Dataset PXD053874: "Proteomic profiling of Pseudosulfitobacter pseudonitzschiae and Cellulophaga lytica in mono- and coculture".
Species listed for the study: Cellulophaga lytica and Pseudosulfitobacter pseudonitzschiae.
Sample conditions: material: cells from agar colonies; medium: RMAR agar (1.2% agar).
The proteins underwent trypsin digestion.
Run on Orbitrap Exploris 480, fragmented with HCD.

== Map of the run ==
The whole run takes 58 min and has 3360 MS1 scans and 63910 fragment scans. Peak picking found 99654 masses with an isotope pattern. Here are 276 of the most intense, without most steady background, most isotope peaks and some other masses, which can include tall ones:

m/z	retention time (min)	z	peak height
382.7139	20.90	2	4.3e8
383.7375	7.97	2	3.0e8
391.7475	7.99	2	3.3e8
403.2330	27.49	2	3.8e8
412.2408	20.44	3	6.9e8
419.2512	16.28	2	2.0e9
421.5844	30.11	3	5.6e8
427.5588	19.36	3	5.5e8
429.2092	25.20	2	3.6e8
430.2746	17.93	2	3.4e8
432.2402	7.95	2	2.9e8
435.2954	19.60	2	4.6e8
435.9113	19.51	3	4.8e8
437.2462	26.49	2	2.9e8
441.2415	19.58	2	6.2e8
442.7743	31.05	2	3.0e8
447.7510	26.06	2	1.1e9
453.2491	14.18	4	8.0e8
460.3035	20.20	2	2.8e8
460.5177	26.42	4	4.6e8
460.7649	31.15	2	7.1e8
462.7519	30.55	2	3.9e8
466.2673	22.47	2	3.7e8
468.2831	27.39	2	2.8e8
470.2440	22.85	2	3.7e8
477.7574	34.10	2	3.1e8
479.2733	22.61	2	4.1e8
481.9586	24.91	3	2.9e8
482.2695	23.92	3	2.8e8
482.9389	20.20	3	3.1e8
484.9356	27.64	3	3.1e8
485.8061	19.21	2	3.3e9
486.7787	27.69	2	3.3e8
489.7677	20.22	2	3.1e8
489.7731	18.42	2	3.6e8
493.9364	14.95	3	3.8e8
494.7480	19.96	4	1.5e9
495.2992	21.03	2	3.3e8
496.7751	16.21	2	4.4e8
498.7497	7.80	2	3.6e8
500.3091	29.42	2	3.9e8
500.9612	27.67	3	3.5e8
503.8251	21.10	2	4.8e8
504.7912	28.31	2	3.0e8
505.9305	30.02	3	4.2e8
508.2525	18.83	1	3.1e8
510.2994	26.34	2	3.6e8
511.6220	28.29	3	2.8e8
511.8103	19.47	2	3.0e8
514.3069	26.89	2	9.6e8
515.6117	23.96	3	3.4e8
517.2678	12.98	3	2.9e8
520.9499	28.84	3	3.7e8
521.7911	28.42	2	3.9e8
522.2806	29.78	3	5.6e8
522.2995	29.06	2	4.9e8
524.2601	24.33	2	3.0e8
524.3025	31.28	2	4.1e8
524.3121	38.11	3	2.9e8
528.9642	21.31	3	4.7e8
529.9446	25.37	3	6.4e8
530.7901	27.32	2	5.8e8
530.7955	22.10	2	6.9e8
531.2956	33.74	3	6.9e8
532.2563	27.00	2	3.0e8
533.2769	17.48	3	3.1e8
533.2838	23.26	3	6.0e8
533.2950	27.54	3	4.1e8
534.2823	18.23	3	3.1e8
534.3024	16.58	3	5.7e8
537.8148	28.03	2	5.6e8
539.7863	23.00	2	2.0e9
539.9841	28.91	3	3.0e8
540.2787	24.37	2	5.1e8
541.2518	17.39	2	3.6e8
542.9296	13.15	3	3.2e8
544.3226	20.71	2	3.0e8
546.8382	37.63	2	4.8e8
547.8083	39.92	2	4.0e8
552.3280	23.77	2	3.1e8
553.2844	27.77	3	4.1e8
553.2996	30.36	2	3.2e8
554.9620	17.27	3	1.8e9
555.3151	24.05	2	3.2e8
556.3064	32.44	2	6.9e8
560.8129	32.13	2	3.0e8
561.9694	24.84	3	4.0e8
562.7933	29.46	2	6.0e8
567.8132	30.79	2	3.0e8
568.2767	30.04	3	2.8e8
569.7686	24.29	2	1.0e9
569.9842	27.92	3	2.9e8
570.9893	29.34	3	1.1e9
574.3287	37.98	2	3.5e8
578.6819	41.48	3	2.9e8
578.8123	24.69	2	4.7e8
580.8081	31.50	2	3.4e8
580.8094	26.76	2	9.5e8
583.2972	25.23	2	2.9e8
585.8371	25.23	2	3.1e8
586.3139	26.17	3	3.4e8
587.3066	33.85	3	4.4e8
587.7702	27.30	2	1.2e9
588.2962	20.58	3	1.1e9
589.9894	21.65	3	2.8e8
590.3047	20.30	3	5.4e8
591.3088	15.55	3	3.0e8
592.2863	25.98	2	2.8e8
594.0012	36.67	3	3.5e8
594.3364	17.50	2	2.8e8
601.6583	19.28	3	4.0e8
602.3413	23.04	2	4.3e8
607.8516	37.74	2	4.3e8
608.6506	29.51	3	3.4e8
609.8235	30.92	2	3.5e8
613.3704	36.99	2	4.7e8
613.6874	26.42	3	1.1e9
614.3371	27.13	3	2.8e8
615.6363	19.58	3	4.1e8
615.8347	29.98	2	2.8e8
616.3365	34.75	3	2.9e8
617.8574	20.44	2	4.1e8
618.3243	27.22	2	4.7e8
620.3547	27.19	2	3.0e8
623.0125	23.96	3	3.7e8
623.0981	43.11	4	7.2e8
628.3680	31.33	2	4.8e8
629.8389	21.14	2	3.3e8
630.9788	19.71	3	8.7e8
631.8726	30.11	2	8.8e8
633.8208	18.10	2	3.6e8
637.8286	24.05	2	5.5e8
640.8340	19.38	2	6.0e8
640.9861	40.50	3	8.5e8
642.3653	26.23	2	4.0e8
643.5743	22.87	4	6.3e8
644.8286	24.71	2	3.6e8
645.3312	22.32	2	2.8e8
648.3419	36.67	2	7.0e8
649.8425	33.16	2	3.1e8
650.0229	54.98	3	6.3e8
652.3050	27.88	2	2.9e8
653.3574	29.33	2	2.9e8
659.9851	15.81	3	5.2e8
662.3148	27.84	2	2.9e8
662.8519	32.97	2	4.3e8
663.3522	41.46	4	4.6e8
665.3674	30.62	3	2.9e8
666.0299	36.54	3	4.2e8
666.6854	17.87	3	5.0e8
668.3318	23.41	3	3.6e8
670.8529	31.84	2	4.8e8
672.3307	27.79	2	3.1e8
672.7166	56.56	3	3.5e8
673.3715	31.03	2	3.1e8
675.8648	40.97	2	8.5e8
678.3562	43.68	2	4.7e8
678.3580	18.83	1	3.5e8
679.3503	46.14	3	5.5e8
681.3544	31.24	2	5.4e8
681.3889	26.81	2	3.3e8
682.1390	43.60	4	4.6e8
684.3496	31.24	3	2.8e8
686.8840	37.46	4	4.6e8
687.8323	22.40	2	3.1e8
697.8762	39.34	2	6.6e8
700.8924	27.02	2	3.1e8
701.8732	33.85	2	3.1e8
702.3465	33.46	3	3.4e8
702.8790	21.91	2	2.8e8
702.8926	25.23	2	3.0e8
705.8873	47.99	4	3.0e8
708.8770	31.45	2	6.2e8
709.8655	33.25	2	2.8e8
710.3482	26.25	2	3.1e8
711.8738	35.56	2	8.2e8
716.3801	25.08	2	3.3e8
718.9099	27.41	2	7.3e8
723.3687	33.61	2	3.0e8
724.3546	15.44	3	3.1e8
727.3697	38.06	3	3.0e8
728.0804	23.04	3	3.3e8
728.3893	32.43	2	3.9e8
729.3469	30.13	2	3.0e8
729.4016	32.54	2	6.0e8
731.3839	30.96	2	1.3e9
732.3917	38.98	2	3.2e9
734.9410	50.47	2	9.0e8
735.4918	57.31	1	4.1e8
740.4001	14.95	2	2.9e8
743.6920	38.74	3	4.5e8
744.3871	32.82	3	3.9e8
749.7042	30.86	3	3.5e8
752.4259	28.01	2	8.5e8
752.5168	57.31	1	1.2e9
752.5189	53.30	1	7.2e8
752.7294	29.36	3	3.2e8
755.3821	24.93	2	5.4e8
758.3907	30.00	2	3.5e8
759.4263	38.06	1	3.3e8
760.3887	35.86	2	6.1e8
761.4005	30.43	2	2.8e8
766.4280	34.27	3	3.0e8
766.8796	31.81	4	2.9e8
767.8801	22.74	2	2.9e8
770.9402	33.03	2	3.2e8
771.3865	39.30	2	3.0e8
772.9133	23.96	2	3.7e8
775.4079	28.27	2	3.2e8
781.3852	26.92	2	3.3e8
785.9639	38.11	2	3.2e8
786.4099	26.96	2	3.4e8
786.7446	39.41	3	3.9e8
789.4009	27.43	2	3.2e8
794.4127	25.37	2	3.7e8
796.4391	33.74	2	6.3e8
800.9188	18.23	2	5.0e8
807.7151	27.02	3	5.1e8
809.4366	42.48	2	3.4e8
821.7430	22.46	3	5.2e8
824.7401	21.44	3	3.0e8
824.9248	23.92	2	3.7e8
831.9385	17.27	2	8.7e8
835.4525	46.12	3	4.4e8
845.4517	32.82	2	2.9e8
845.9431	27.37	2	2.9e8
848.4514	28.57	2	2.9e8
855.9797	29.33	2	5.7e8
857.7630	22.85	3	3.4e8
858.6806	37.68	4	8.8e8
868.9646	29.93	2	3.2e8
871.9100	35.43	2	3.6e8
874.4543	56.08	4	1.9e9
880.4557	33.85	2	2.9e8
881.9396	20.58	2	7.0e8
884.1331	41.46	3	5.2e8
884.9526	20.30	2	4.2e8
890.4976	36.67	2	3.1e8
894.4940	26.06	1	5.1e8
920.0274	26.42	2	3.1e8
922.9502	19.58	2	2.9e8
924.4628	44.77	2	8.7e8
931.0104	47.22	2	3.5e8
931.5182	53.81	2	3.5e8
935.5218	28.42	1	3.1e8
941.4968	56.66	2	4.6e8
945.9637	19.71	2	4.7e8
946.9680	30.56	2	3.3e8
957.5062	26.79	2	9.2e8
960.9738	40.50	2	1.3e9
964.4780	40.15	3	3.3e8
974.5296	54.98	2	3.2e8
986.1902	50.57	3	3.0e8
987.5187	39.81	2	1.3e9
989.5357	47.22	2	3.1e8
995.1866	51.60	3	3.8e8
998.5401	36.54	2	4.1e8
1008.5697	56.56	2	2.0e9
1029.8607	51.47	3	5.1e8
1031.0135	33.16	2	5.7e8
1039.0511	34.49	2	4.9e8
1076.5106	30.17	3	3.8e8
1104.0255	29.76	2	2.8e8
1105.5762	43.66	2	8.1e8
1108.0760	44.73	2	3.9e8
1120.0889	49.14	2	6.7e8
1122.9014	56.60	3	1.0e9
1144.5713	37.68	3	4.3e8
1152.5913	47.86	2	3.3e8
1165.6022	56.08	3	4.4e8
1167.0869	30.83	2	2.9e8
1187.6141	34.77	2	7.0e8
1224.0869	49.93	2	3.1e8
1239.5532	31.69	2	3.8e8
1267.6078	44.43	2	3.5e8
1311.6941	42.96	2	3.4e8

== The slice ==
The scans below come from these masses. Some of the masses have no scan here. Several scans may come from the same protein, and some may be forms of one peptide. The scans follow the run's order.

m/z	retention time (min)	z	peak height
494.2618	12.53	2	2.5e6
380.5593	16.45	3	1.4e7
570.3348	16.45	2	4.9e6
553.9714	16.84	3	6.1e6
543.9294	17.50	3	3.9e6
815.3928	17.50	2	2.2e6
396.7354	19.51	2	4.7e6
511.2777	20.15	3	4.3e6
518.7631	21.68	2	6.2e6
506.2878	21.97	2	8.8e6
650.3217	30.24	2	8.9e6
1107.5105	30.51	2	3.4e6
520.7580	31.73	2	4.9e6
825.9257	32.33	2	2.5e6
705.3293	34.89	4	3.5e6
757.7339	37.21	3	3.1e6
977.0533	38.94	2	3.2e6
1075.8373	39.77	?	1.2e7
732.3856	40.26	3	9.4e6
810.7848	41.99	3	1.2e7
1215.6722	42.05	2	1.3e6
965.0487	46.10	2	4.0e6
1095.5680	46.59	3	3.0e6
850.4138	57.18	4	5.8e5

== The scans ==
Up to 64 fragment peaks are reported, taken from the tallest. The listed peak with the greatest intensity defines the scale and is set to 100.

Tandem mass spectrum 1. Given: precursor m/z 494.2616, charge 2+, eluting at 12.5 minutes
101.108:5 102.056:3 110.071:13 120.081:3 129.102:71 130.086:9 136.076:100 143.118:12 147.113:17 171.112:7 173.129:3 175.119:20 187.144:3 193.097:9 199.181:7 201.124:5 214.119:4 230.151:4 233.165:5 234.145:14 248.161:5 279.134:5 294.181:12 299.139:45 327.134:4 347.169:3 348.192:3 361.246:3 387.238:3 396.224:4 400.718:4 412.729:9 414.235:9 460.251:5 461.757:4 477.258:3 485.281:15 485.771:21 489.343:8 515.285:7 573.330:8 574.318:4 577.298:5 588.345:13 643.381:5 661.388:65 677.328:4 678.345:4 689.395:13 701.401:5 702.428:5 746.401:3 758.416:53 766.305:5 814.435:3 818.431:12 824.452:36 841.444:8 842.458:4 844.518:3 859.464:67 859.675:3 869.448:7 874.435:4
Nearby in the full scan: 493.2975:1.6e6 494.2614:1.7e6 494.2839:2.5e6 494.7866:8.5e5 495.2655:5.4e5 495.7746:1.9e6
Sequence: YYGDKLTK, probability 0.95
Annotation:
147.113,y1 +K
248.161,y2 +T
361.246,y3 +L
489.343,y4 +K
661.388,y6 +GD
824.452,y7 +Y
412.729,y7++
327.134,b2 +YY
129.102,y1-H2O
130.086,y1-NH3
230.151,y2-H2O
643.381,y6-H2O
299.139,a2
414.235,int GDKL
101.108,immonium K
136.076,immonium Y
Probably co-isolated: KTGGALLGDR [z=2] - y1 175.119, y3 347.169, y4 460.251, y8 758.416, y9 859.464

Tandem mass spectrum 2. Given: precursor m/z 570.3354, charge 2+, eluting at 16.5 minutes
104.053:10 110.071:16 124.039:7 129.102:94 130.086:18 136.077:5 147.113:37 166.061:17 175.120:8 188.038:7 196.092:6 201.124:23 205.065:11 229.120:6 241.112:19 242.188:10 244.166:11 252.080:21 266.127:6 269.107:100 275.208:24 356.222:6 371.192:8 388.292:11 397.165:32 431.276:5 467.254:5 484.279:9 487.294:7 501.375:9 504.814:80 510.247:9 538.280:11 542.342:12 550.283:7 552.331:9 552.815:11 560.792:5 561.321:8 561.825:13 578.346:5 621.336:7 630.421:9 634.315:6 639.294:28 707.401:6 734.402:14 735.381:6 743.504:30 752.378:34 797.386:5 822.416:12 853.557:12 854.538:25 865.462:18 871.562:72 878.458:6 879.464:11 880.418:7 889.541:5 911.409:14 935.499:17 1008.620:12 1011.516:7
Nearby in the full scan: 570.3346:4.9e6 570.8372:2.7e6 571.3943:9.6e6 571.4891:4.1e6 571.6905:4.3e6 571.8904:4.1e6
Sequence: MHQLEILKK, probability 0.99
Annotation:
147.113,y1 +K
275.208,y2 +K
388.292,y3 +L
501.375,y4 +I
630.421,y5 +E
743.504,y6 +L
871.562,y7 +Q
1008.620,y8 +H
504.814,y8++
269.107,b2 +MH
397.165,b3 +Q
510.247,b4 +L
639.294,b5 +E
752.378,b6 +I
865.462,b7 +L
129.102,y1-H2O
130.086,y1-NH3
853.557,y7-H2O
854.538,y7-NH3
241.112,a2
561.825,parent-NH3++
242.188,int LK
266.127,int HQ
371.192,int QLE
484.279,int QLEI
104.053,immonium M
110.071,immonium H

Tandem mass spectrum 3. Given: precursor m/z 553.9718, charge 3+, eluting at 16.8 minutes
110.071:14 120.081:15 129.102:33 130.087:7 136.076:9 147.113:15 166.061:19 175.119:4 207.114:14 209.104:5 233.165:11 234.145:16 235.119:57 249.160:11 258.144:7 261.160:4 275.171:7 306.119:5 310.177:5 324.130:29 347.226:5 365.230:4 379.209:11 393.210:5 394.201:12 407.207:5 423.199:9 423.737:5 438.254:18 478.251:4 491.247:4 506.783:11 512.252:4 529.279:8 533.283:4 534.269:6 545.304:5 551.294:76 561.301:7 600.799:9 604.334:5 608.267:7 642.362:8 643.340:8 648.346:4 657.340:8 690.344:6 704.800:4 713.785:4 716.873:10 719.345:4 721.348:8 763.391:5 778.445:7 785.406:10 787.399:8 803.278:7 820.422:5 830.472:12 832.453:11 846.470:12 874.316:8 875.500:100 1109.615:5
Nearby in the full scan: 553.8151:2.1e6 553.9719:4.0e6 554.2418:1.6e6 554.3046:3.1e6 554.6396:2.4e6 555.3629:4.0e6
Sequence: KVHADPHPGNFLISK, probability 0.99
Annotation:
147.113,y1 +K
234.145,y2 +S
347.226,y3 +I
778.445,y7
875.500,y8 +P
438.254,y8++
506.783,y9++ +H
1109.615,y10 +P
716.873,y13++ +HAD
478.251,y13+++
365.230,b3 +KVH
551.294,b5 +AD
648.346,b6 +P
785.406,b7 +H
393.210,b7++
600.799,b11++
657.340,b12++ +L
129.102,y1-H2O
130.087,y1-NH3
533.283,b5-H2O
534.269,b5-NH3
209.104,int HA
233.165,int FL-CO
235.119,int PH
261.160,int FL
324.130,int HAD
423.199,int VHAD
529.279,int PGNFL
642.362,int PGNFLI
110.071,immonium H
120.081,immonium F

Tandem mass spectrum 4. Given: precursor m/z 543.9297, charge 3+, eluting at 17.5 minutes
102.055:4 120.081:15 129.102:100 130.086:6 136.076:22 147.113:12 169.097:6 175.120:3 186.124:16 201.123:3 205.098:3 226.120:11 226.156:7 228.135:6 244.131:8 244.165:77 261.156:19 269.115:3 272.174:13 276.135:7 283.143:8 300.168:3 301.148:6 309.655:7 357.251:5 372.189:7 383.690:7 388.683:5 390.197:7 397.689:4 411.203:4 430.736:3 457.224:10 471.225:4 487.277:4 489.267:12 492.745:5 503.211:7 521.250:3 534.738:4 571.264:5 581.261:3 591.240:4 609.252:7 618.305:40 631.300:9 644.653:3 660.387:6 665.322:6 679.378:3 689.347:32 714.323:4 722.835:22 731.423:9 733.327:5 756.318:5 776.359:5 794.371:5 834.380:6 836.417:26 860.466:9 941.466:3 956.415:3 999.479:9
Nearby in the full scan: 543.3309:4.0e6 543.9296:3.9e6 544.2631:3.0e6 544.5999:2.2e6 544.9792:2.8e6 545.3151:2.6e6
Sequence: GKDSDKYFAEVENK, probability 0.99
Annotation:
147.113,y1 +K
261.156,y2 +N
390.197,y3 +E
489.267,y4 +V
618.305,y5 +E
309.655,y5++
689.347,y6 +A
836.417,y7 +F
999.479,y8 +Y
665.322,y11++ +SDK
722.835,y12++ +D
186.124,b2 +GK
301.148,b3 +D
503.211,b5 +SD
631.300,b6 +K
794.371,b7 +Y
397.689,b7++
471.225,b8++ +F
571.264,b10++ +AE
129.102,y1-H2O
130.086,y1-NH3
244.131,y2-NH3
372.189,y3-H2O
714.323,y12-NH3++
169.097,b2-NH3
283.143,b3-H2O
776.359,b7-H2O
388.683,b7-H2O++
733.327,b13-H2O++
102.055,immonium E
120.081,immonium F
136.076,immonium Y

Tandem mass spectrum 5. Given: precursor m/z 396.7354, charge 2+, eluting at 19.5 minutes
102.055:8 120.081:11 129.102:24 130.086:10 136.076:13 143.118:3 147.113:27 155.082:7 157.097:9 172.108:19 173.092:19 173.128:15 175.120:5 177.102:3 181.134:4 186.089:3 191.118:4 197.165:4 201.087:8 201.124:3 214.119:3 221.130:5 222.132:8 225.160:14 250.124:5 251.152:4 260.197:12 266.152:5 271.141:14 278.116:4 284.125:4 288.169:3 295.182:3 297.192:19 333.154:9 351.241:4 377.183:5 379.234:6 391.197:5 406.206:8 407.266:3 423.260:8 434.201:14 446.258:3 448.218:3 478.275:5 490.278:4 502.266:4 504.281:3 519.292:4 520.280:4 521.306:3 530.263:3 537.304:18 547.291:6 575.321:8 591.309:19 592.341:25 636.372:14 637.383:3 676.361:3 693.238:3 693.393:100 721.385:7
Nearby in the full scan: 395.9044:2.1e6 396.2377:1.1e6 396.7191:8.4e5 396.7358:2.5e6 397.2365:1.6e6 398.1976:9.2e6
Sequence: VGVNYLK, probability 0.99
Annotation:
147.113,y1 +K
260.197,y2 +L
423.260,y3 +Y
537.304,y4 +N
636.372,y5 +V
693.393,y6 +G
157.097,b2 +VG
130.086,y1-NH3
519.292,y4-H2O
520.280,y4-NH3
676.361,y6-NH3
129.102,a2
214.119,int VN
271.141,int GVN
278.116,int NY
377.183,int VNY
391.197,int NYL
434.201,int GVNY
136.076,immonium Y

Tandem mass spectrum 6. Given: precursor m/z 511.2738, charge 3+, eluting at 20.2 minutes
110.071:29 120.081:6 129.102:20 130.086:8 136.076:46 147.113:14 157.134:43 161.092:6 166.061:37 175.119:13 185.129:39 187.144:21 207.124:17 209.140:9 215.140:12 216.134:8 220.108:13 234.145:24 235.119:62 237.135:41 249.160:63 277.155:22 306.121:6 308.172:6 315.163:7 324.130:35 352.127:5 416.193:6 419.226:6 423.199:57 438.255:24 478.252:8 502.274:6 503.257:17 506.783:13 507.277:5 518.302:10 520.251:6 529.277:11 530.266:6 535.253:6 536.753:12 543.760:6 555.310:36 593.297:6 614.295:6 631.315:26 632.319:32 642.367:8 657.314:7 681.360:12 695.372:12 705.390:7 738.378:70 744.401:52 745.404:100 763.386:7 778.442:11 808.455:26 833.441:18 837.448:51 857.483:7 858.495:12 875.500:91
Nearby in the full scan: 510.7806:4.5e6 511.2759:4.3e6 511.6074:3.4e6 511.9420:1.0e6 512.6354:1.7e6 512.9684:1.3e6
Compared with scan 3, the neutral mass is about 128.09 Da lighter. Recurring here: scan 3's y1, y2, y7, y8, y8++, y9++ and y13+++. Moved by the same mass, divided by the ion's charge: scan 3's b3 to 237.135 (b2 here), b5 to 423.199 (b4 here), b6 to 520.251 (b5 here), b7 to 657.314 (b6 here), b11++ to 536.753 (b10++ here).
Sequence: VHADPHPGNFLISK, probability 0.99
Annotation:
147.113,y1 +K
234.145,y2 +S
778.442,y7
875.500,y8 +P
438.255,y8++
506.783,y9++ +H
555.310,y10++ +P
478.252,y13+++ +HAD
237.135,b2 +VH
308.172,b3 +A
423.199,b4 +D
520.251,b5 +P
657.314,b6 +H
536.753,b10++
593.297,b11++ +L
129.102,y1-H2O
130.086,y1-NH3
216.134,y2-H2O
857.483,y8-H2O
209.140,a2
324.130,int HAD
416.193,int PGNF
529.277,int PGNFL
642.367,int PGNFLI
110.071,immonium H
120.081,immonium F

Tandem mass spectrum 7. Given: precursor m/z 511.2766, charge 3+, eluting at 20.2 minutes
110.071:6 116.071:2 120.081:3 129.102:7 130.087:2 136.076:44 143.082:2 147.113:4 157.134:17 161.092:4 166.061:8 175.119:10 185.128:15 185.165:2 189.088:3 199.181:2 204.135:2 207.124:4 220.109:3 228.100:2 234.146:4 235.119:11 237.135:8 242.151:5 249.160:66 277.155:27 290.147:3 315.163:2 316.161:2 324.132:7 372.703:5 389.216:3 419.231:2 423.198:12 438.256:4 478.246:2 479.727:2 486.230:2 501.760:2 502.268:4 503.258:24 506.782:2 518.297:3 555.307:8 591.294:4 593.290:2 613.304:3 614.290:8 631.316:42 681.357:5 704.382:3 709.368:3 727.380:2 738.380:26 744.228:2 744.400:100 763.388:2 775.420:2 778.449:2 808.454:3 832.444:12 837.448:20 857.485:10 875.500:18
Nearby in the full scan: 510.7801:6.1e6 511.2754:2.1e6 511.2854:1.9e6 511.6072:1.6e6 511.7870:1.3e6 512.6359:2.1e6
The same precursor as scan 6 and at about the same time. Recurring here: scan 6's y1, y2, y7, y8, y8++, y9++, y10++ and y13+++.
Sequence: VHADPHPGNFLISK, probability 0.90
Annotation:
147.113,y1 +K
234.146,y2 +S
778.449,y7
875.500,y8 +P
438.256,y8++
506.782,y9++ +H
555.307,y10++ +P
478.246,y13+++ +HAD
237.135,b2 +VH
423.198,b4 +AD
593.290,b11++
129.102,y1-H2O
130.087,y1-NH3
857.485,y8-H2O
110.071,immonium H
120.081,immonium F

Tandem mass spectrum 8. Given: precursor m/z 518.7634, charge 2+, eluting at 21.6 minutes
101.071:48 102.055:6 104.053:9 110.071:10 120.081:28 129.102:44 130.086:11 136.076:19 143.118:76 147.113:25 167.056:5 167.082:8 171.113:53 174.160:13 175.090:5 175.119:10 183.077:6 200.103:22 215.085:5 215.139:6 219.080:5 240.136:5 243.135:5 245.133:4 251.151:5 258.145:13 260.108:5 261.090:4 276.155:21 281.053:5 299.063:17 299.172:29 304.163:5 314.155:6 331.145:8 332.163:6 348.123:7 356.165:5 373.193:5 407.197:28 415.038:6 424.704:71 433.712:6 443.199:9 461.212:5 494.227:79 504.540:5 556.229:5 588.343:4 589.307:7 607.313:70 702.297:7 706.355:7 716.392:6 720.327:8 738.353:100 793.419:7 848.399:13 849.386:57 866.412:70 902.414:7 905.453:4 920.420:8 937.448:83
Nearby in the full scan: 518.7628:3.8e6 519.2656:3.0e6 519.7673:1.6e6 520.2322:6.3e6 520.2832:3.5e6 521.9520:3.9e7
Sequence: VAQMLSMEK, probability 0.99
Annotation:
147.113,y1 +K
276.155,y2 +E
407.197,y3 +M
494.227,y4 +S
607.313,y5 +L
304.163,y5++
738.353,y6 +M
866.412,y7 +Q
433.712,y7++
937.448,y8 +A
171.113,b2 +VA
299.172,b3 +Q
129.102,y1-H2O
130.086,y1-NH3
258.145,y2-H2O
589.307,y5-H2O
848.399,y7-H2O
849.386,y7-NH3
424.704,y7-H2O++
920.420,y8-NH3
143.118,a2
200.103,int AQ
219.080,int SM
245.133,int ML
260.108,int QM
261.090,int ME
314.155,int MLS-H2O
331.145,int AQM
332.163,int MLS
348.123,int SME
373.193,int QML
101.071,immonium Q
102.055,immonium E
104.053,immonium M

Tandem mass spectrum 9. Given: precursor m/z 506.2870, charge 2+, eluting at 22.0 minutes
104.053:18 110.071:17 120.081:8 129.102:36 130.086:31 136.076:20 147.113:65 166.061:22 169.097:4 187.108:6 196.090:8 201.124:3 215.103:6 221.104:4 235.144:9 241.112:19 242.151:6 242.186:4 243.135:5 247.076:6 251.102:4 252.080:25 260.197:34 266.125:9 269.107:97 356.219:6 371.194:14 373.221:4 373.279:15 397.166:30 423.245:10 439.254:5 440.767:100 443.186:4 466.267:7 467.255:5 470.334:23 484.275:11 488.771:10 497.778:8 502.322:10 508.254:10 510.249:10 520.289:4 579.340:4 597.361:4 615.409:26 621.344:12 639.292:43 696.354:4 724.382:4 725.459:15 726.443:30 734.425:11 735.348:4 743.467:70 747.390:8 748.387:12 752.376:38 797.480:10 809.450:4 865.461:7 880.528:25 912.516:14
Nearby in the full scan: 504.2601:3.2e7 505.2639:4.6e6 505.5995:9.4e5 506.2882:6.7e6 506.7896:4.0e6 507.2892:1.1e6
Against scan 2, the neutral mass is about 128.10 Da lighter. The peaks in common include scan 2's b2, b3, b4, b5, b6, b7 and y1. Shifted by that mass: scan 2's y3 to 260.197 (y2 here), y4 to 373.279 (y3 here), y5 to 502.322 (y4 here), y6 to 615.409 (y5 here), y7 to 743.467 (y6 here).
Sequence: MHQLEILK, probability 0.99
Annotation:
147.113,y1 +K
260.197,y2 +L
373.279,y3 +I
502.322,y4 +E
615.409,y5 +L
743.467,y6 +Q
880.528,y7 +H
440.767,y7++
269.107,b2 +MH
397.166,b3 +Q
510.249,b4 +L
639.292,b5 +E
752.376,b6 +I
865.461,b7 +L
129.102,y1-H2O
130.086,y1-NH3
242.186,y2-H2O
725.459,y6-H2O
726.443,y6-NH3
735.348,b6-NH3
241.112,a2
724.382,a6
497.778,parent-NH3++
242.151,int QL
243.135,int LE
266.125,int HQ
356.219,int LEI
371.194,int QLE
484.275,int QLEI
508.254,int HQLE
104.053,immonium M
110.071,immonium H

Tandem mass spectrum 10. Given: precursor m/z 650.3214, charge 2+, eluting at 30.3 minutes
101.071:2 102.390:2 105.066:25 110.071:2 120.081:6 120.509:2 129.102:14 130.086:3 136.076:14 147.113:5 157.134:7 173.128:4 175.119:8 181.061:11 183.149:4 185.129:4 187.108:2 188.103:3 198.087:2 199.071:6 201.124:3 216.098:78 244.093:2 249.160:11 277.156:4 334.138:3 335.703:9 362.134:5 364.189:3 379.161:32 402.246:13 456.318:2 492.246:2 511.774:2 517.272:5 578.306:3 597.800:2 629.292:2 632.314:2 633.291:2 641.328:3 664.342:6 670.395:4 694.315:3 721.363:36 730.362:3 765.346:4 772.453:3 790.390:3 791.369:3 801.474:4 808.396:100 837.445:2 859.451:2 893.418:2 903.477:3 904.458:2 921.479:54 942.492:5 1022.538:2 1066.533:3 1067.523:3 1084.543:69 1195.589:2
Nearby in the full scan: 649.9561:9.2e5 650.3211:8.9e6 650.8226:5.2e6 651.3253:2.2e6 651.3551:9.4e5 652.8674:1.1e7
Sequence: SQYLSGFDNLR, probability 0.99
Annotation:
175.119,y1 +R
402.246,y3 +NL
517.272,y4 +D
664.342,y5 +F
721.363,y6 +G
808.396,y7 +S
921.479,y8 +L
1084.543,y9 +Y
216.098,b2 +SQ
379.161,b3 +Y
492.246,b4 +L
790.390,y7-H2O
791.369,y7-NH3
903.477,y8-H2O
904.458,y8-NH3
1066.533,y9-H2O
1067.523,y9-NH3
597.800,y10-H2O++
198.087,b2-H2O
199.071,b2-NH3
362.134,b3-NH3
188.103,a2
173.128,int LS-CO
201.124,int LS
249.160,int YL-CO
277.156,int YL
364.189,int YLS
101.071,immonium Q
120.081,immonium F
136.076,immonium Y

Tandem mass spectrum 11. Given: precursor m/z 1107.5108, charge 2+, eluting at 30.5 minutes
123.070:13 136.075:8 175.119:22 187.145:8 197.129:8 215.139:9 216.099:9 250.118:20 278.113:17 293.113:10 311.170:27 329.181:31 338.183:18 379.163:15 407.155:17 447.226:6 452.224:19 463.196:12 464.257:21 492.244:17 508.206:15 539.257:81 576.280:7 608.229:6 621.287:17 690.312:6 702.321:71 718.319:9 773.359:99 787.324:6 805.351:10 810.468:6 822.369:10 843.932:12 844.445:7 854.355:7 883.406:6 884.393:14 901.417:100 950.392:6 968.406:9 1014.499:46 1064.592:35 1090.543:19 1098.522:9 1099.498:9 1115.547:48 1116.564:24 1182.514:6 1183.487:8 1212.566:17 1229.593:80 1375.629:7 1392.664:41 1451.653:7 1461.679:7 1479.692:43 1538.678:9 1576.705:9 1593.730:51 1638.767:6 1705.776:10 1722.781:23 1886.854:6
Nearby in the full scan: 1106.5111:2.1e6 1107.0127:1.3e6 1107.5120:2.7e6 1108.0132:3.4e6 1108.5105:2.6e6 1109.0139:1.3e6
Sequence: ITNYENSYNTLQAYSNYR, probability 0.99
Annotation:
175.119,y1 +R
338.183,y2 +Y
452.224,y3 +N
539.257,y4 +S
702.321,y5 +Y
773.359,y6 +A
901.417,y7 +Q
1014.499,y8 +L
1115.547,y9 +T
1229.593,y10 +N
1392.664,y11 +Y
1479.692,y12 +S
1593.730,y13 +N
1722.781,y14 +E
215.139,b2 +IT
329.181,b3 +N
492.244,b4 +Y
621.287,b5 +E
822.369,b7 +NS
883.406,y7-H2O
884.393,y7-NH3
1212.566,y10-NH3
1375.629,y11-NH3
1461.679,y12-H2O
1576.705,y13-NH3
197.129,b2-H2O
311.170,b3-H2O
968.406,b8-NH3
1182.514,b10-H2O
1183.487,b10-NH3
187.145,a2
216.099,int TN
250.118,int NY-CO
278.113,int NY
293.113,int YE
379.163,int TNY
407.155,int NYE
508.206,int TNYE
136.075,immonium Y

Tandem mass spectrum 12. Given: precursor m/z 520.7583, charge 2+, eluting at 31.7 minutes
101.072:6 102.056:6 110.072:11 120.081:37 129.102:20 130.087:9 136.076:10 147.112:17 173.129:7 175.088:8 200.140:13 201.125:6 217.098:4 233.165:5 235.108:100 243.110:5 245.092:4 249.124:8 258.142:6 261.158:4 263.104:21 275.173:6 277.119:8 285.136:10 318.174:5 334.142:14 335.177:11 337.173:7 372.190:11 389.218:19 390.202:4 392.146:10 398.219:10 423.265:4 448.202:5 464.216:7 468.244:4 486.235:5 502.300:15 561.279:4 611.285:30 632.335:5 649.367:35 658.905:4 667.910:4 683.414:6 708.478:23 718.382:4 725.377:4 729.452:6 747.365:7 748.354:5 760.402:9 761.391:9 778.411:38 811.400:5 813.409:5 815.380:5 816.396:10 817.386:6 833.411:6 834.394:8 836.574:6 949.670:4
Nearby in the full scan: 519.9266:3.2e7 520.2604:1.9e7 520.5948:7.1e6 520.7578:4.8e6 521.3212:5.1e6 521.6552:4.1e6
Sequence: DFEFLNQK, probability 0.99
Annotation:
147.112,y1 +K
275.173,y2 +Q
389.218,y3 +N
502.300,y4 +L
649.367,y5 +F
778.411,y6 +E
263.104,b2 +DF
392.146,b3 +E
129.102,y1-H2O
130.087,y1-NH3
258.142,y2-NH3
372.190,y3-NH3
632.335,y5-NH3
760.402,y6-H2O
761.391,y6-NH3
245.092,b2-H2O
235.108,a2
243.110,int NQ
249.124,int FE-CO
277.119,int FE
390.202,int EFL
101.072,immonium Q
102.056,immonium E
120.081,immonium F
Probably co-isolated: IFHYGQSIFEGMK [z=3] - y3 335.177, b3 398.219, y4 464.216, y5 611.285, y7 811.400

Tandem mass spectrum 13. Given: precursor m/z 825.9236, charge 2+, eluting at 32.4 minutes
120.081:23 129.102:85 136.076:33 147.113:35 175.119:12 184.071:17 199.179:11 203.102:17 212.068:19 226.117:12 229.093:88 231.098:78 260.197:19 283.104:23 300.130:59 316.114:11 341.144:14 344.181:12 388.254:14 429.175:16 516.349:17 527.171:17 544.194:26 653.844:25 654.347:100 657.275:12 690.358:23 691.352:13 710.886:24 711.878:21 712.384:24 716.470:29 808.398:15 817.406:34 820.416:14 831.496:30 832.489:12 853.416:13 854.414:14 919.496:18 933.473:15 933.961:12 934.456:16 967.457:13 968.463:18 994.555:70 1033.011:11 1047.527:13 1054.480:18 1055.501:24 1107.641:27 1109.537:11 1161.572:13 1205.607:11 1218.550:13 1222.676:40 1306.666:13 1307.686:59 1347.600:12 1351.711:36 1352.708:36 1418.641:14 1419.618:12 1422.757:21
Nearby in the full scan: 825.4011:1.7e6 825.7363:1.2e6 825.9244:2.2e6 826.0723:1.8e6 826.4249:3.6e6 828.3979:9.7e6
Sequence: NNAEDIYDSLKQLK, probability 0.99
Annotation:
147.113,y1 +K
260.197,y2 +L
388.254,y3 +Q
516.349,y4 +K
716.470,y6 +SL
831.496,y7 +D
994.555,y8 +Y
1107.641,y9 +I
1222.676,y10 +D
1351.711,y11 +E
1422.757,y12 +A
711.878,y12++
229.093,b2 +NN
300.130,b3 +A
429.175,b4 +E
544.194,b5 +D
657.275,b6 +I
129.102,y1-H2O
212.068,b2-NH3
283.104,b3-NH3
527.171,b5-NH3
817.406,parent-NH3++
316.114,int AED
136.076,immonium Y
712.384,y12++ isotope
1352.708,y11 isotope

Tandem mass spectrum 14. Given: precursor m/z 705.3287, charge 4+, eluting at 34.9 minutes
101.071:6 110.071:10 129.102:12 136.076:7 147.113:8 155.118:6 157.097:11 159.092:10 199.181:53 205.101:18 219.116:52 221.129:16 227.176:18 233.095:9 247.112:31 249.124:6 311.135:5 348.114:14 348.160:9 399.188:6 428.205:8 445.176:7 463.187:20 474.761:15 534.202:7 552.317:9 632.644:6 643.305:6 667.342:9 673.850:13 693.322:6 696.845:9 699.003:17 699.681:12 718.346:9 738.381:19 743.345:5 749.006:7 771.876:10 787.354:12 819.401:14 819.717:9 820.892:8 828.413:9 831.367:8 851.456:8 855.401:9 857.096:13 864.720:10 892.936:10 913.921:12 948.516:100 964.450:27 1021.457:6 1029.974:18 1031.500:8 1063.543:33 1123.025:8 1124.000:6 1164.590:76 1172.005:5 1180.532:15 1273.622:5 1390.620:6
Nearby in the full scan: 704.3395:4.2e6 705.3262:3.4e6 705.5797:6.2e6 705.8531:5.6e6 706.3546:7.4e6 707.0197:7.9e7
Sequence: IITMDWMTGEHLSEFTAHNTNQNK, probability 0.90
Annotation:
147.113,y1 +K
718.346,y6
855.401,y7 +H
428.205,y7++
1390.620,y12
820.892,y14++ +HL
913.921,y16++ +GE
964.450,y17++ +T
643.305,y17+++
1029.974,y18++ +M
1123.025,y19++ +W
749.006,y19+++
1180.532,y20++ +D
787.354,y20+++
864.720,y22+++ +TM
227.176,b2 +II
129.102,y1-H2O
743.345,y13-H2O++
1021.457,y18-NH3++
1172.005,y20-NH3++
199.181,a2
534.202,int TMDW
101.071,immonium Q
110.071,immonium H
159.092,immonium W
Probably co-isolated: M(+15.99)VTDPIADYLTR [z=2] - b2 247.112, b3 348.160, b4 463.187, y4 552.317, y5 667.342, y6 738.381, y8 948.516, y9 1063.543, y10 1164.590

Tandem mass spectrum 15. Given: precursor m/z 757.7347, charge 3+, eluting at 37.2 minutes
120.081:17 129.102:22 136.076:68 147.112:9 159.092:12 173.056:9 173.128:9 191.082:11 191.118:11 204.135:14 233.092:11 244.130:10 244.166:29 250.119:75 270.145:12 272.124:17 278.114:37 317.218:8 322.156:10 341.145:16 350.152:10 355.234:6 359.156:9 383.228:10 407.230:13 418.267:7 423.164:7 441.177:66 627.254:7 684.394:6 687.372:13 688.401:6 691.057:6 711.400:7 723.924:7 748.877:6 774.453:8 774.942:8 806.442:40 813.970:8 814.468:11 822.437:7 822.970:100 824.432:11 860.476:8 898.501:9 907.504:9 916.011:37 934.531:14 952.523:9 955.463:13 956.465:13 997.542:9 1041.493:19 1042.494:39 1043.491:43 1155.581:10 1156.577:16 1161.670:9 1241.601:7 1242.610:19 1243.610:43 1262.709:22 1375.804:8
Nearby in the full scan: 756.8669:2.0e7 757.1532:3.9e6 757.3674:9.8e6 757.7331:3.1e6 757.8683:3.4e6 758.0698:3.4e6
Sequence: NYYWPTAITNLKPQYTIGK, probability 0.99
Annotation:
147.112,y1 +K
204.135,y2 +G
317.218,y3 +I
418.267,y4 +T
806.442,y7 +PQY
934.531,y8 +K
1161.670,y10 +NL
1262.709,y11 +T
1375.804,y12 +I
688.401,y12++
723.924,y13++ +A
822.970,y15++ +PT
916.011,y16++ +W
997.542,y17++ +Y
278.114,b2 +NY
441.177,b3 +Y
627.254,b4 +W
129.102,y1-H2O
813.970,y15-H2O++
907.504,y16-NH3++
423.164,b3-H2O
250.119,a2
270.145,int PTA
322.156,int YW-CO
350.152,int YW
383.228,int PTAI
136.076,immonium Y
159.092,immonium W
814.468,y15-H2O++ isotope

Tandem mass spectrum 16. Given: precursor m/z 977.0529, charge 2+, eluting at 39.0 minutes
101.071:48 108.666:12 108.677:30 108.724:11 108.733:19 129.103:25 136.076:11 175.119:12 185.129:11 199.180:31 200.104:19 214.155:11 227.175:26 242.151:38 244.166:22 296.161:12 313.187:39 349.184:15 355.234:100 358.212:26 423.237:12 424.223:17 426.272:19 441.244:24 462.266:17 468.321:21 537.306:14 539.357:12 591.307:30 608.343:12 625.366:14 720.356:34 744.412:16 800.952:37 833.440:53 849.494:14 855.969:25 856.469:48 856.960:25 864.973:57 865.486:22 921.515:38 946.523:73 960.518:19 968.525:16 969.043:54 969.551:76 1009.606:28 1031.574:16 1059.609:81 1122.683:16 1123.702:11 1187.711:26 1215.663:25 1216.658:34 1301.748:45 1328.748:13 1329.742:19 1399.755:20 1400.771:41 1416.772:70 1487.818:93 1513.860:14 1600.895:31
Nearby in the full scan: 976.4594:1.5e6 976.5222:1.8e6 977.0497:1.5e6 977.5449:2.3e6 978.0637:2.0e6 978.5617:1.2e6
Sequence: QAIQIAINAGNFQLINPK, probability 0.90
Annotation:
244.166,y2 +PK
358.212,y3 +N
1215.663,y11
1328.748,y12 +I
1399.755,y13 +A
200.104,b2 +QA
313.187,b3 +I
441.244,b4 +Q
625.366,b6 +IA
129.103,y1-H2O
296.161,b3-NH3
423.237,b4-H2O
424.223,b4-NH3
537.306,b5-NH3
608.343,b6-NH3
101.071,a1
968.525,parent-NH3++
1216.658,y11 isotope
1329.742,y12 isotope

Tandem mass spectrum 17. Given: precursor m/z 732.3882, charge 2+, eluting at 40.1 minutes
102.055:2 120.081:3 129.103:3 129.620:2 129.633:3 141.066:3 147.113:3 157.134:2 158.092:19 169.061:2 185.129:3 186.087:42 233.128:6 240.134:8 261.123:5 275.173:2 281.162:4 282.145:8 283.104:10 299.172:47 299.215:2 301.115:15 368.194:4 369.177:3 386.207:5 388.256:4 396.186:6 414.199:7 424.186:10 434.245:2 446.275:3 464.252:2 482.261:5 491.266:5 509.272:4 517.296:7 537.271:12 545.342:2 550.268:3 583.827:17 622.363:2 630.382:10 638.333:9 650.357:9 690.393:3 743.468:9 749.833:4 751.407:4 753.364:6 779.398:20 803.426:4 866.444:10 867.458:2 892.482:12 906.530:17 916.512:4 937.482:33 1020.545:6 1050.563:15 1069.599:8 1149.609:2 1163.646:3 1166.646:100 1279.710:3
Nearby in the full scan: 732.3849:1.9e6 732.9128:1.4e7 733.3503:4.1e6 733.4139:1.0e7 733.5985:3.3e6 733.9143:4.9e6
Sequence: EGNLIALDFGC[+71.0371]IK, probability 0.90
Annotation:
147.113,y1 +K
434.245,y3 +C[+71.0371]I
491.266,y4 +G
638.333,y5 +F
753.364,y6 +D
866.444,y7 +L
937.482,y8 +A
1050.563,y9 +I
1163.646,y10 +L
301.115,b3 +EGN
414.199,b4 +L
129.103,y1-H2O
169.061,b2-H2O
283.104,b3-H2O
396.186,b4-H2O
509.272,b5-H2O
102.055,a1
386.207,a4
120.081,immonium F
Probably co-isolated: NAIPYYLLELQK [z=2] - b2 186.087, y2 275.173, b3 299.172, y3 388.256, y4 517.296, y5 630.382, y6 743.468, y7 906.530, y8 1069.599, y9 1166.646

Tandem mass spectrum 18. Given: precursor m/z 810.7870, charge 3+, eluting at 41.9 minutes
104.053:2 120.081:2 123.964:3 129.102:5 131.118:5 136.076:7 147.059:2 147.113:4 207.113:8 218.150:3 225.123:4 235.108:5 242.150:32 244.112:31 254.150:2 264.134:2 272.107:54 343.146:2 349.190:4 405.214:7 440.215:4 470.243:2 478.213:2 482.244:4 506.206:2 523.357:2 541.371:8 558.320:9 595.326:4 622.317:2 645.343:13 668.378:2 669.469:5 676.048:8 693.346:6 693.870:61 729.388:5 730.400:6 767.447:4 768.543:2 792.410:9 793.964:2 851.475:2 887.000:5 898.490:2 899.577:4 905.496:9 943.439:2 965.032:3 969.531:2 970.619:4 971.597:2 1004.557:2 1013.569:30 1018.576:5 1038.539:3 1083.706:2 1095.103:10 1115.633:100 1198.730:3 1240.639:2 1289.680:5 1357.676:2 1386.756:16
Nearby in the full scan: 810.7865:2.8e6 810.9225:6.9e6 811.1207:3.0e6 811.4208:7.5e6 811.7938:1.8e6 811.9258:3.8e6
Sequence: IQYPGVADSISTDLAMVKPIAIK, probability 0.99
Annotation:
147.113,y1 +K
541.371,y5
669.469,y6 +K
768.543,y7 +V
899.577,y8 +M
970.619,y9 +A
1083.706,y10 +L
1198.730,y11 +D
793.964,y15++
851.475,y16++ +D
887.000,y17++ +A
965.032,y19++ +GV
1013.569,y20++ +P
676.048,y20+++
1095.103,y21++ +Y
730.400,y21+++
242.150,b2 +IQ
405.214,b3 +Y
729.388,b7
129.102,y1-H2O
1004.557,y20-H2O++
225.123,b2-NH3
254.150,int PGV
440.215,int PGVAD
104.053,immonium M
136.076,immonium Y

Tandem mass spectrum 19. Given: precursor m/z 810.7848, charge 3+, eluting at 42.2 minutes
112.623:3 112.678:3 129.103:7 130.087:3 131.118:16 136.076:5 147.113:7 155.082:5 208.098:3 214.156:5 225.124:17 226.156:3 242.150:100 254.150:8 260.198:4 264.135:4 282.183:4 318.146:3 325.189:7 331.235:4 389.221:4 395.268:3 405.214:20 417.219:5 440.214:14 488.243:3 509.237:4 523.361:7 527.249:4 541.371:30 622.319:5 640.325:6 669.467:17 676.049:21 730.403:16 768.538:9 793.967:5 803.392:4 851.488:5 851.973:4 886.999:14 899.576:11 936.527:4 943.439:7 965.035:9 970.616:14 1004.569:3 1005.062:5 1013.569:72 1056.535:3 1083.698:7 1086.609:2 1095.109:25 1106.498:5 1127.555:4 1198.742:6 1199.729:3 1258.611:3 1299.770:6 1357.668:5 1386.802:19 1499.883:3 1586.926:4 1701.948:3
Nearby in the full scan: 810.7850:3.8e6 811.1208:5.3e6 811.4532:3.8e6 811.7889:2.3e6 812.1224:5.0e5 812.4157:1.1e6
Same precursor as scan 18 and at about the same time. Shared peaks include that scan's y15++, y16++, y17++, y19++, y20++, y20+++, y21++ and y21+++.
Sequence: IQYPGVADSISTDLAMVKPIAIK, probability 0.99
Annotation:
147.113,y1 +K
260.198,y2 +I
331.235,y3 +A
541.371,y5 +PI
669.467,y6 +K
768.538,y7 +V
899.576,y8 +M
970.616,y9 +A
1083.698,y10 +L
1198.742,y11 +D
1299.770,y12 +T
1386.802,y13 +S
1499.883,y14 +I
1586.926,y15 +S
793.967,y15++
1701.948,y16 +D
851.488,y16++
886.999,y17++ +A
936.527,y18++ +V
965.035,y19++ +G
1013.569,y20++ +P
676.049,y20+++
1095.109,y21++ +Y
730.403,y21+++
242.150,b2 +IQ
405.214,b3 +Y
129.103,y1-H2O
130.087,y1-NH3
1004.569,y20-H2O++
1005.062,y20-NH3++
225.124,b2-NH3
214.156,a2
155.082,int PG
226.156,int KP
254.150,int PGV
282.183,int PIA
318.146,int YPG
325.189,int PGVA
395.268,int PIAI
440.214,int PGVAD
527.249,int PGVADS
136.076,immonium Y

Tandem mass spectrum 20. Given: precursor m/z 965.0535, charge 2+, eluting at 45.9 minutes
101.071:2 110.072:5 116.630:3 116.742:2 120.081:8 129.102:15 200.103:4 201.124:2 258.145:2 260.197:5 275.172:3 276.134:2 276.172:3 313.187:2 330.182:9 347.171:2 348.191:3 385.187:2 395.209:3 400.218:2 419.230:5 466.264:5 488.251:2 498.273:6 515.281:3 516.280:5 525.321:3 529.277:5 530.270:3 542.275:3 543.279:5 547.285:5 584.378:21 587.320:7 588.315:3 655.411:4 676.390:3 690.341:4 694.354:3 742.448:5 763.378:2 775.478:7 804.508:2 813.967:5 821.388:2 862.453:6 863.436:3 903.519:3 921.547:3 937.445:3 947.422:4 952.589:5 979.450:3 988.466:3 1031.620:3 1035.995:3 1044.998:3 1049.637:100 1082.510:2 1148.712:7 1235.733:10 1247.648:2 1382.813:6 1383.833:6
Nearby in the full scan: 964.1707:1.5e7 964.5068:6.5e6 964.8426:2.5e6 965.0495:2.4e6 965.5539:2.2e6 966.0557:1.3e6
Sequence: FSLAQFSVPPLSAPLVQK, probability 0.90
Annotation:
275.172,y2 +QK
584.378,y5 +PLV
655.411,y6 +A
742.448,y7 +S
952.589,y9 +PL
1049.637,y10 +P
525.321,y10++
1148.712,y11 +V
1235.733,y12 +S
1382.813,y13 +F
348.191,b3 +FSL
419.230,b4 +A
547.285,b5 +Q
694.354,b6 +F
129.102,y1-H2O
258.145,y2-NH3
1031.620,y10-H2O
330.182,b3-H2O
529.277,b5-H2O
530.270,b5-NH3
763.378,b7-H2O
862.453,b8-H2O
863.436,b8-NH3
200.103,int AQ
201.124,int SL
276.134,int QF
313.187,int LAQ
347.171,int AQF
400.218,int SLAQ
466.264,int PPLSA
101.071,immonium Q
120.081,immonium F

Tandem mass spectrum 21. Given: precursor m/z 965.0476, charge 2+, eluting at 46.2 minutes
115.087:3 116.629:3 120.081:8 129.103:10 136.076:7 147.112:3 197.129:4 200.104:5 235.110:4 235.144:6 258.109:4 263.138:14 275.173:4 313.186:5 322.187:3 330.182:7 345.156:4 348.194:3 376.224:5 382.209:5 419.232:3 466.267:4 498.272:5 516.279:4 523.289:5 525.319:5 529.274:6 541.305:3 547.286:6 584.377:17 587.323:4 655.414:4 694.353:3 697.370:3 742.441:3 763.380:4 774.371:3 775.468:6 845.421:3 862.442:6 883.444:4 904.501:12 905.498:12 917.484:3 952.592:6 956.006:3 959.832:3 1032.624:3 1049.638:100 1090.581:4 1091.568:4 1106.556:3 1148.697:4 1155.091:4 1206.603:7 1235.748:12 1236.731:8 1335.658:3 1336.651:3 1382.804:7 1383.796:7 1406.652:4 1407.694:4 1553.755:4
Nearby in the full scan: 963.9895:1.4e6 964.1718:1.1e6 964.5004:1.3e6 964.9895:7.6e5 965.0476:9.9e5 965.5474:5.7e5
Same precursor as scan 20 and at about the same time. Shared peaks include scan 20's y6, y7, y9, y10, y10++, y11, y12 and y13.
Sequence: FSLAQFSVPPLSAPLVQK, probability 0.99
Annotation:
147.112,y1 +K
275.173,y2 +Q
584.377,y5 +PLV
655.414,y6 +A
742.441,y7 +S
952.592,y9 +PL
1049.638,y10 +P
525.319,y10++
1148.697,y11 +V
1235.748,y12 +S
1382.804,y13 +F
235.110,b2 +FS
348.194,b3 +L
419.232,b4 +A
547.286,b5 +Q
694.353,b6 +F
129.103,y1-H2O
1032.624,y10-NH3
330.182,b3-H2O
529.274,b5-H2O
763.380,b7-H2O
862.442,b8-H2O
197.129,int VP
200.104,int AQ
313.186,int LAQ
466.267,int PPLSA
120.081,immonium F
1383.796,y13 isotope

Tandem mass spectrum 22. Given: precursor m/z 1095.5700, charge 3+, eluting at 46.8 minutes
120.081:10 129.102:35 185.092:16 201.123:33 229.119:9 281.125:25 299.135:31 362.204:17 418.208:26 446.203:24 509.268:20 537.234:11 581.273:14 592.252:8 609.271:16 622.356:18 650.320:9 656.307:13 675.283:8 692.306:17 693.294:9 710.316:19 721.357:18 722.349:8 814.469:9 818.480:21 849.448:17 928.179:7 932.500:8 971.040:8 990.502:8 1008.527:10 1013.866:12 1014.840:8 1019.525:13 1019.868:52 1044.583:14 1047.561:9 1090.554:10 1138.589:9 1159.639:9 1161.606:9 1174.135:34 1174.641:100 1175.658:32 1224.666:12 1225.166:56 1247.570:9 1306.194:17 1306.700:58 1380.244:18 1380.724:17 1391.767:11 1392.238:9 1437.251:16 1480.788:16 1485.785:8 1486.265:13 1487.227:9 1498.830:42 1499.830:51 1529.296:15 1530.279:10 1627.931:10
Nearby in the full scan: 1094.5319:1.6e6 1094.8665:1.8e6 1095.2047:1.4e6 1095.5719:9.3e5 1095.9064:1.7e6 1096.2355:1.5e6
Sequence: EVPSNFYTPYFELAKPEIINNPVLFSQK, probability 0.90
Annotation:
362.204,y3 +SQK
509.268,y4 +F
622.356,y5 +L
818.480,y7 +PV
1159.639,y10 +INN
1498.830,y13 +PEI
1174.135,y20++
1224.666,y21++ +T
1306.194,y22++ +Y
1019.525,y26+++
229.119,b2 +EV
129.102,y1-H2O
656.307,b6-H2O
201.123,a2
281.125,int PSN-H2O
299.135,int PSN
446.203,int PSNF
537.234,int PYFE
609.271,int PSNFY
650.320,int PYFEL
710.316,int PSNFYT
721.357,int PYFELA
120.081,immonium F
1499.830,y13 isotope

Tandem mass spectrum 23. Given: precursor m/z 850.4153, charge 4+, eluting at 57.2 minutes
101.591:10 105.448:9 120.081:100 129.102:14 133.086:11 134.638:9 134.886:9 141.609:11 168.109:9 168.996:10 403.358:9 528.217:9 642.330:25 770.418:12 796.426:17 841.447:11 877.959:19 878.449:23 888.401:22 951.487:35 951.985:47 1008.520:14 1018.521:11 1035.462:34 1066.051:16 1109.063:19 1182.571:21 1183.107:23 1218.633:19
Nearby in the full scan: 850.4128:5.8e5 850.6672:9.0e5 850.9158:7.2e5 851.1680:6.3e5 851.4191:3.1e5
Sequence: EDSKEEVAFFSDLFFEM(+15.99)LSLFTKPFHNK, probability 0.90
Annotation:
642.330,y5
770.418,y6 +K
877.959,y14++
951.487,y15++ +F
1109.063,y18++ +SDL
1182.571,y19++ +F
888.401,b8
1035.462,b9 +F
129.102,y1-H2O
120.081,immonium F
951.985,y15++ isotope

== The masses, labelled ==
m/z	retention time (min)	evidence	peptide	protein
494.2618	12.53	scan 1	YYGDKLTK	ABC-1 domain-containing protein (F0RE24)
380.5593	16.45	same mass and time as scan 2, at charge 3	MHQLEILKK	ABC-1 domain-containing protein (F0RE24)
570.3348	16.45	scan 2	MHQLEILKK	ABC-1 domain-containing protein (F0RE24)
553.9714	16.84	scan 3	KVHADPHPGNFLISK	ABC-1 domain-containing protein (F0RE24)
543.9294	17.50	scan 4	GKDSDKYFAEVENK	ABC-1 domain-containing protein (F0RE24)
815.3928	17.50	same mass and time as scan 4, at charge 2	GKDSDKYFAEVENK	ABC-1 domain-containing protein (F0RE24)
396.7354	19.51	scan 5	VGVNYLK	ABC-1 domain-containing protein (F0RE24)
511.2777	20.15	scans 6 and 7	VHADPHPGNFLISK	ABC-1 domain-containing protein (F0RE24)
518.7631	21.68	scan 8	VAQMLSMEK	ABC-1 domain-containing protein (F0RE24)
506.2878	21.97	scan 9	MHQLEILK	ABC-1 domain-containing protein (F0RE24)
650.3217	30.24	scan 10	SQYLSGFDNLR	Type 9 secretion system plug protein N-terminal domain-containing protein (F0RB66)
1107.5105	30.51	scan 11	ITNYENSYNTLQAYSNYR	Type 9 secretion system plug protein N-terminal domain-containing protein (F0RB66)
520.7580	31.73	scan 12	DFEFLNQK	Type 9 secretion system plug protein N-terminal domain-containing protein (F0RB66)
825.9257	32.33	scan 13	NNAEDIYDSLKQLK	ABC-1 domain-containing protein (F0RE24)
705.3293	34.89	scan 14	IITMDWMTGEHLSEFTAHNTNQNK	ABC-1 domain-containing protein (F0RE24)
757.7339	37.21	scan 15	NYYWPTAITNLKPQYTIGK	Type 9 secretion system plug protein N-terminal domain-containing protein (F0RB66)
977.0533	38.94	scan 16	QAIQIAINAGNFQLINPK	Type 9 secretion system plug protein N-terminal domain-containing protein (F0RB66)
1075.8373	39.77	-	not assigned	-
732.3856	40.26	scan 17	EGNLIALDFGC[+71.0371]IK	ABC-1 domain-containing protein (F0RE24)
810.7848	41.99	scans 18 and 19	IQYPGVADSISTDLAMVKPIAIK	ABC-1 domain-containing protein (F0RE24)
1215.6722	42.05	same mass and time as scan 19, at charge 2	IQYPGVADSISTDLAMVKPIAIK	ABC-1 domain-containing protein (F0RE24)
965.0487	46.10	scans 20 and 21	FSLAQFSVPPLSAPLVQK	ABC-1 domain-containing protein (F0RE24)
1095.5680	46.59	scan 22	EVPSNFYTPYFELAKPEIINNPVLFSQK	ABC-1 domain-containing protein (F0RE24)
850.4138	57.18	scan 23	EDSKEEVAFFSDLFFEM(+15.99)LSLFTKPFHNK	ABC-1 domain-containing protein (F0RE24)

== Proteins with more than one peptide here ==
- Scans 1, 2, 3, 4, 5, 6, 7, 8, 9, 13, 14, 17, 18, 19, 20, 21, 22 and 23: 15 peptides of ABC-1 domain-containing protein (Celly_3162, F0RE24). These scans cover residues 25-39, 51-64, 70-78, 89-106, 150-172, 178-191, 232-255 and 276-368 of its 436 residues.
- Scans 10, 11, 12, 15 and 16: 5 peptides of Type 9 secretion system plug protein N-terminal domain-containing protein (Celly_0633, F0RB66). These scans cover residues 86-114, 165-190 and 200-218 of its 414 residues.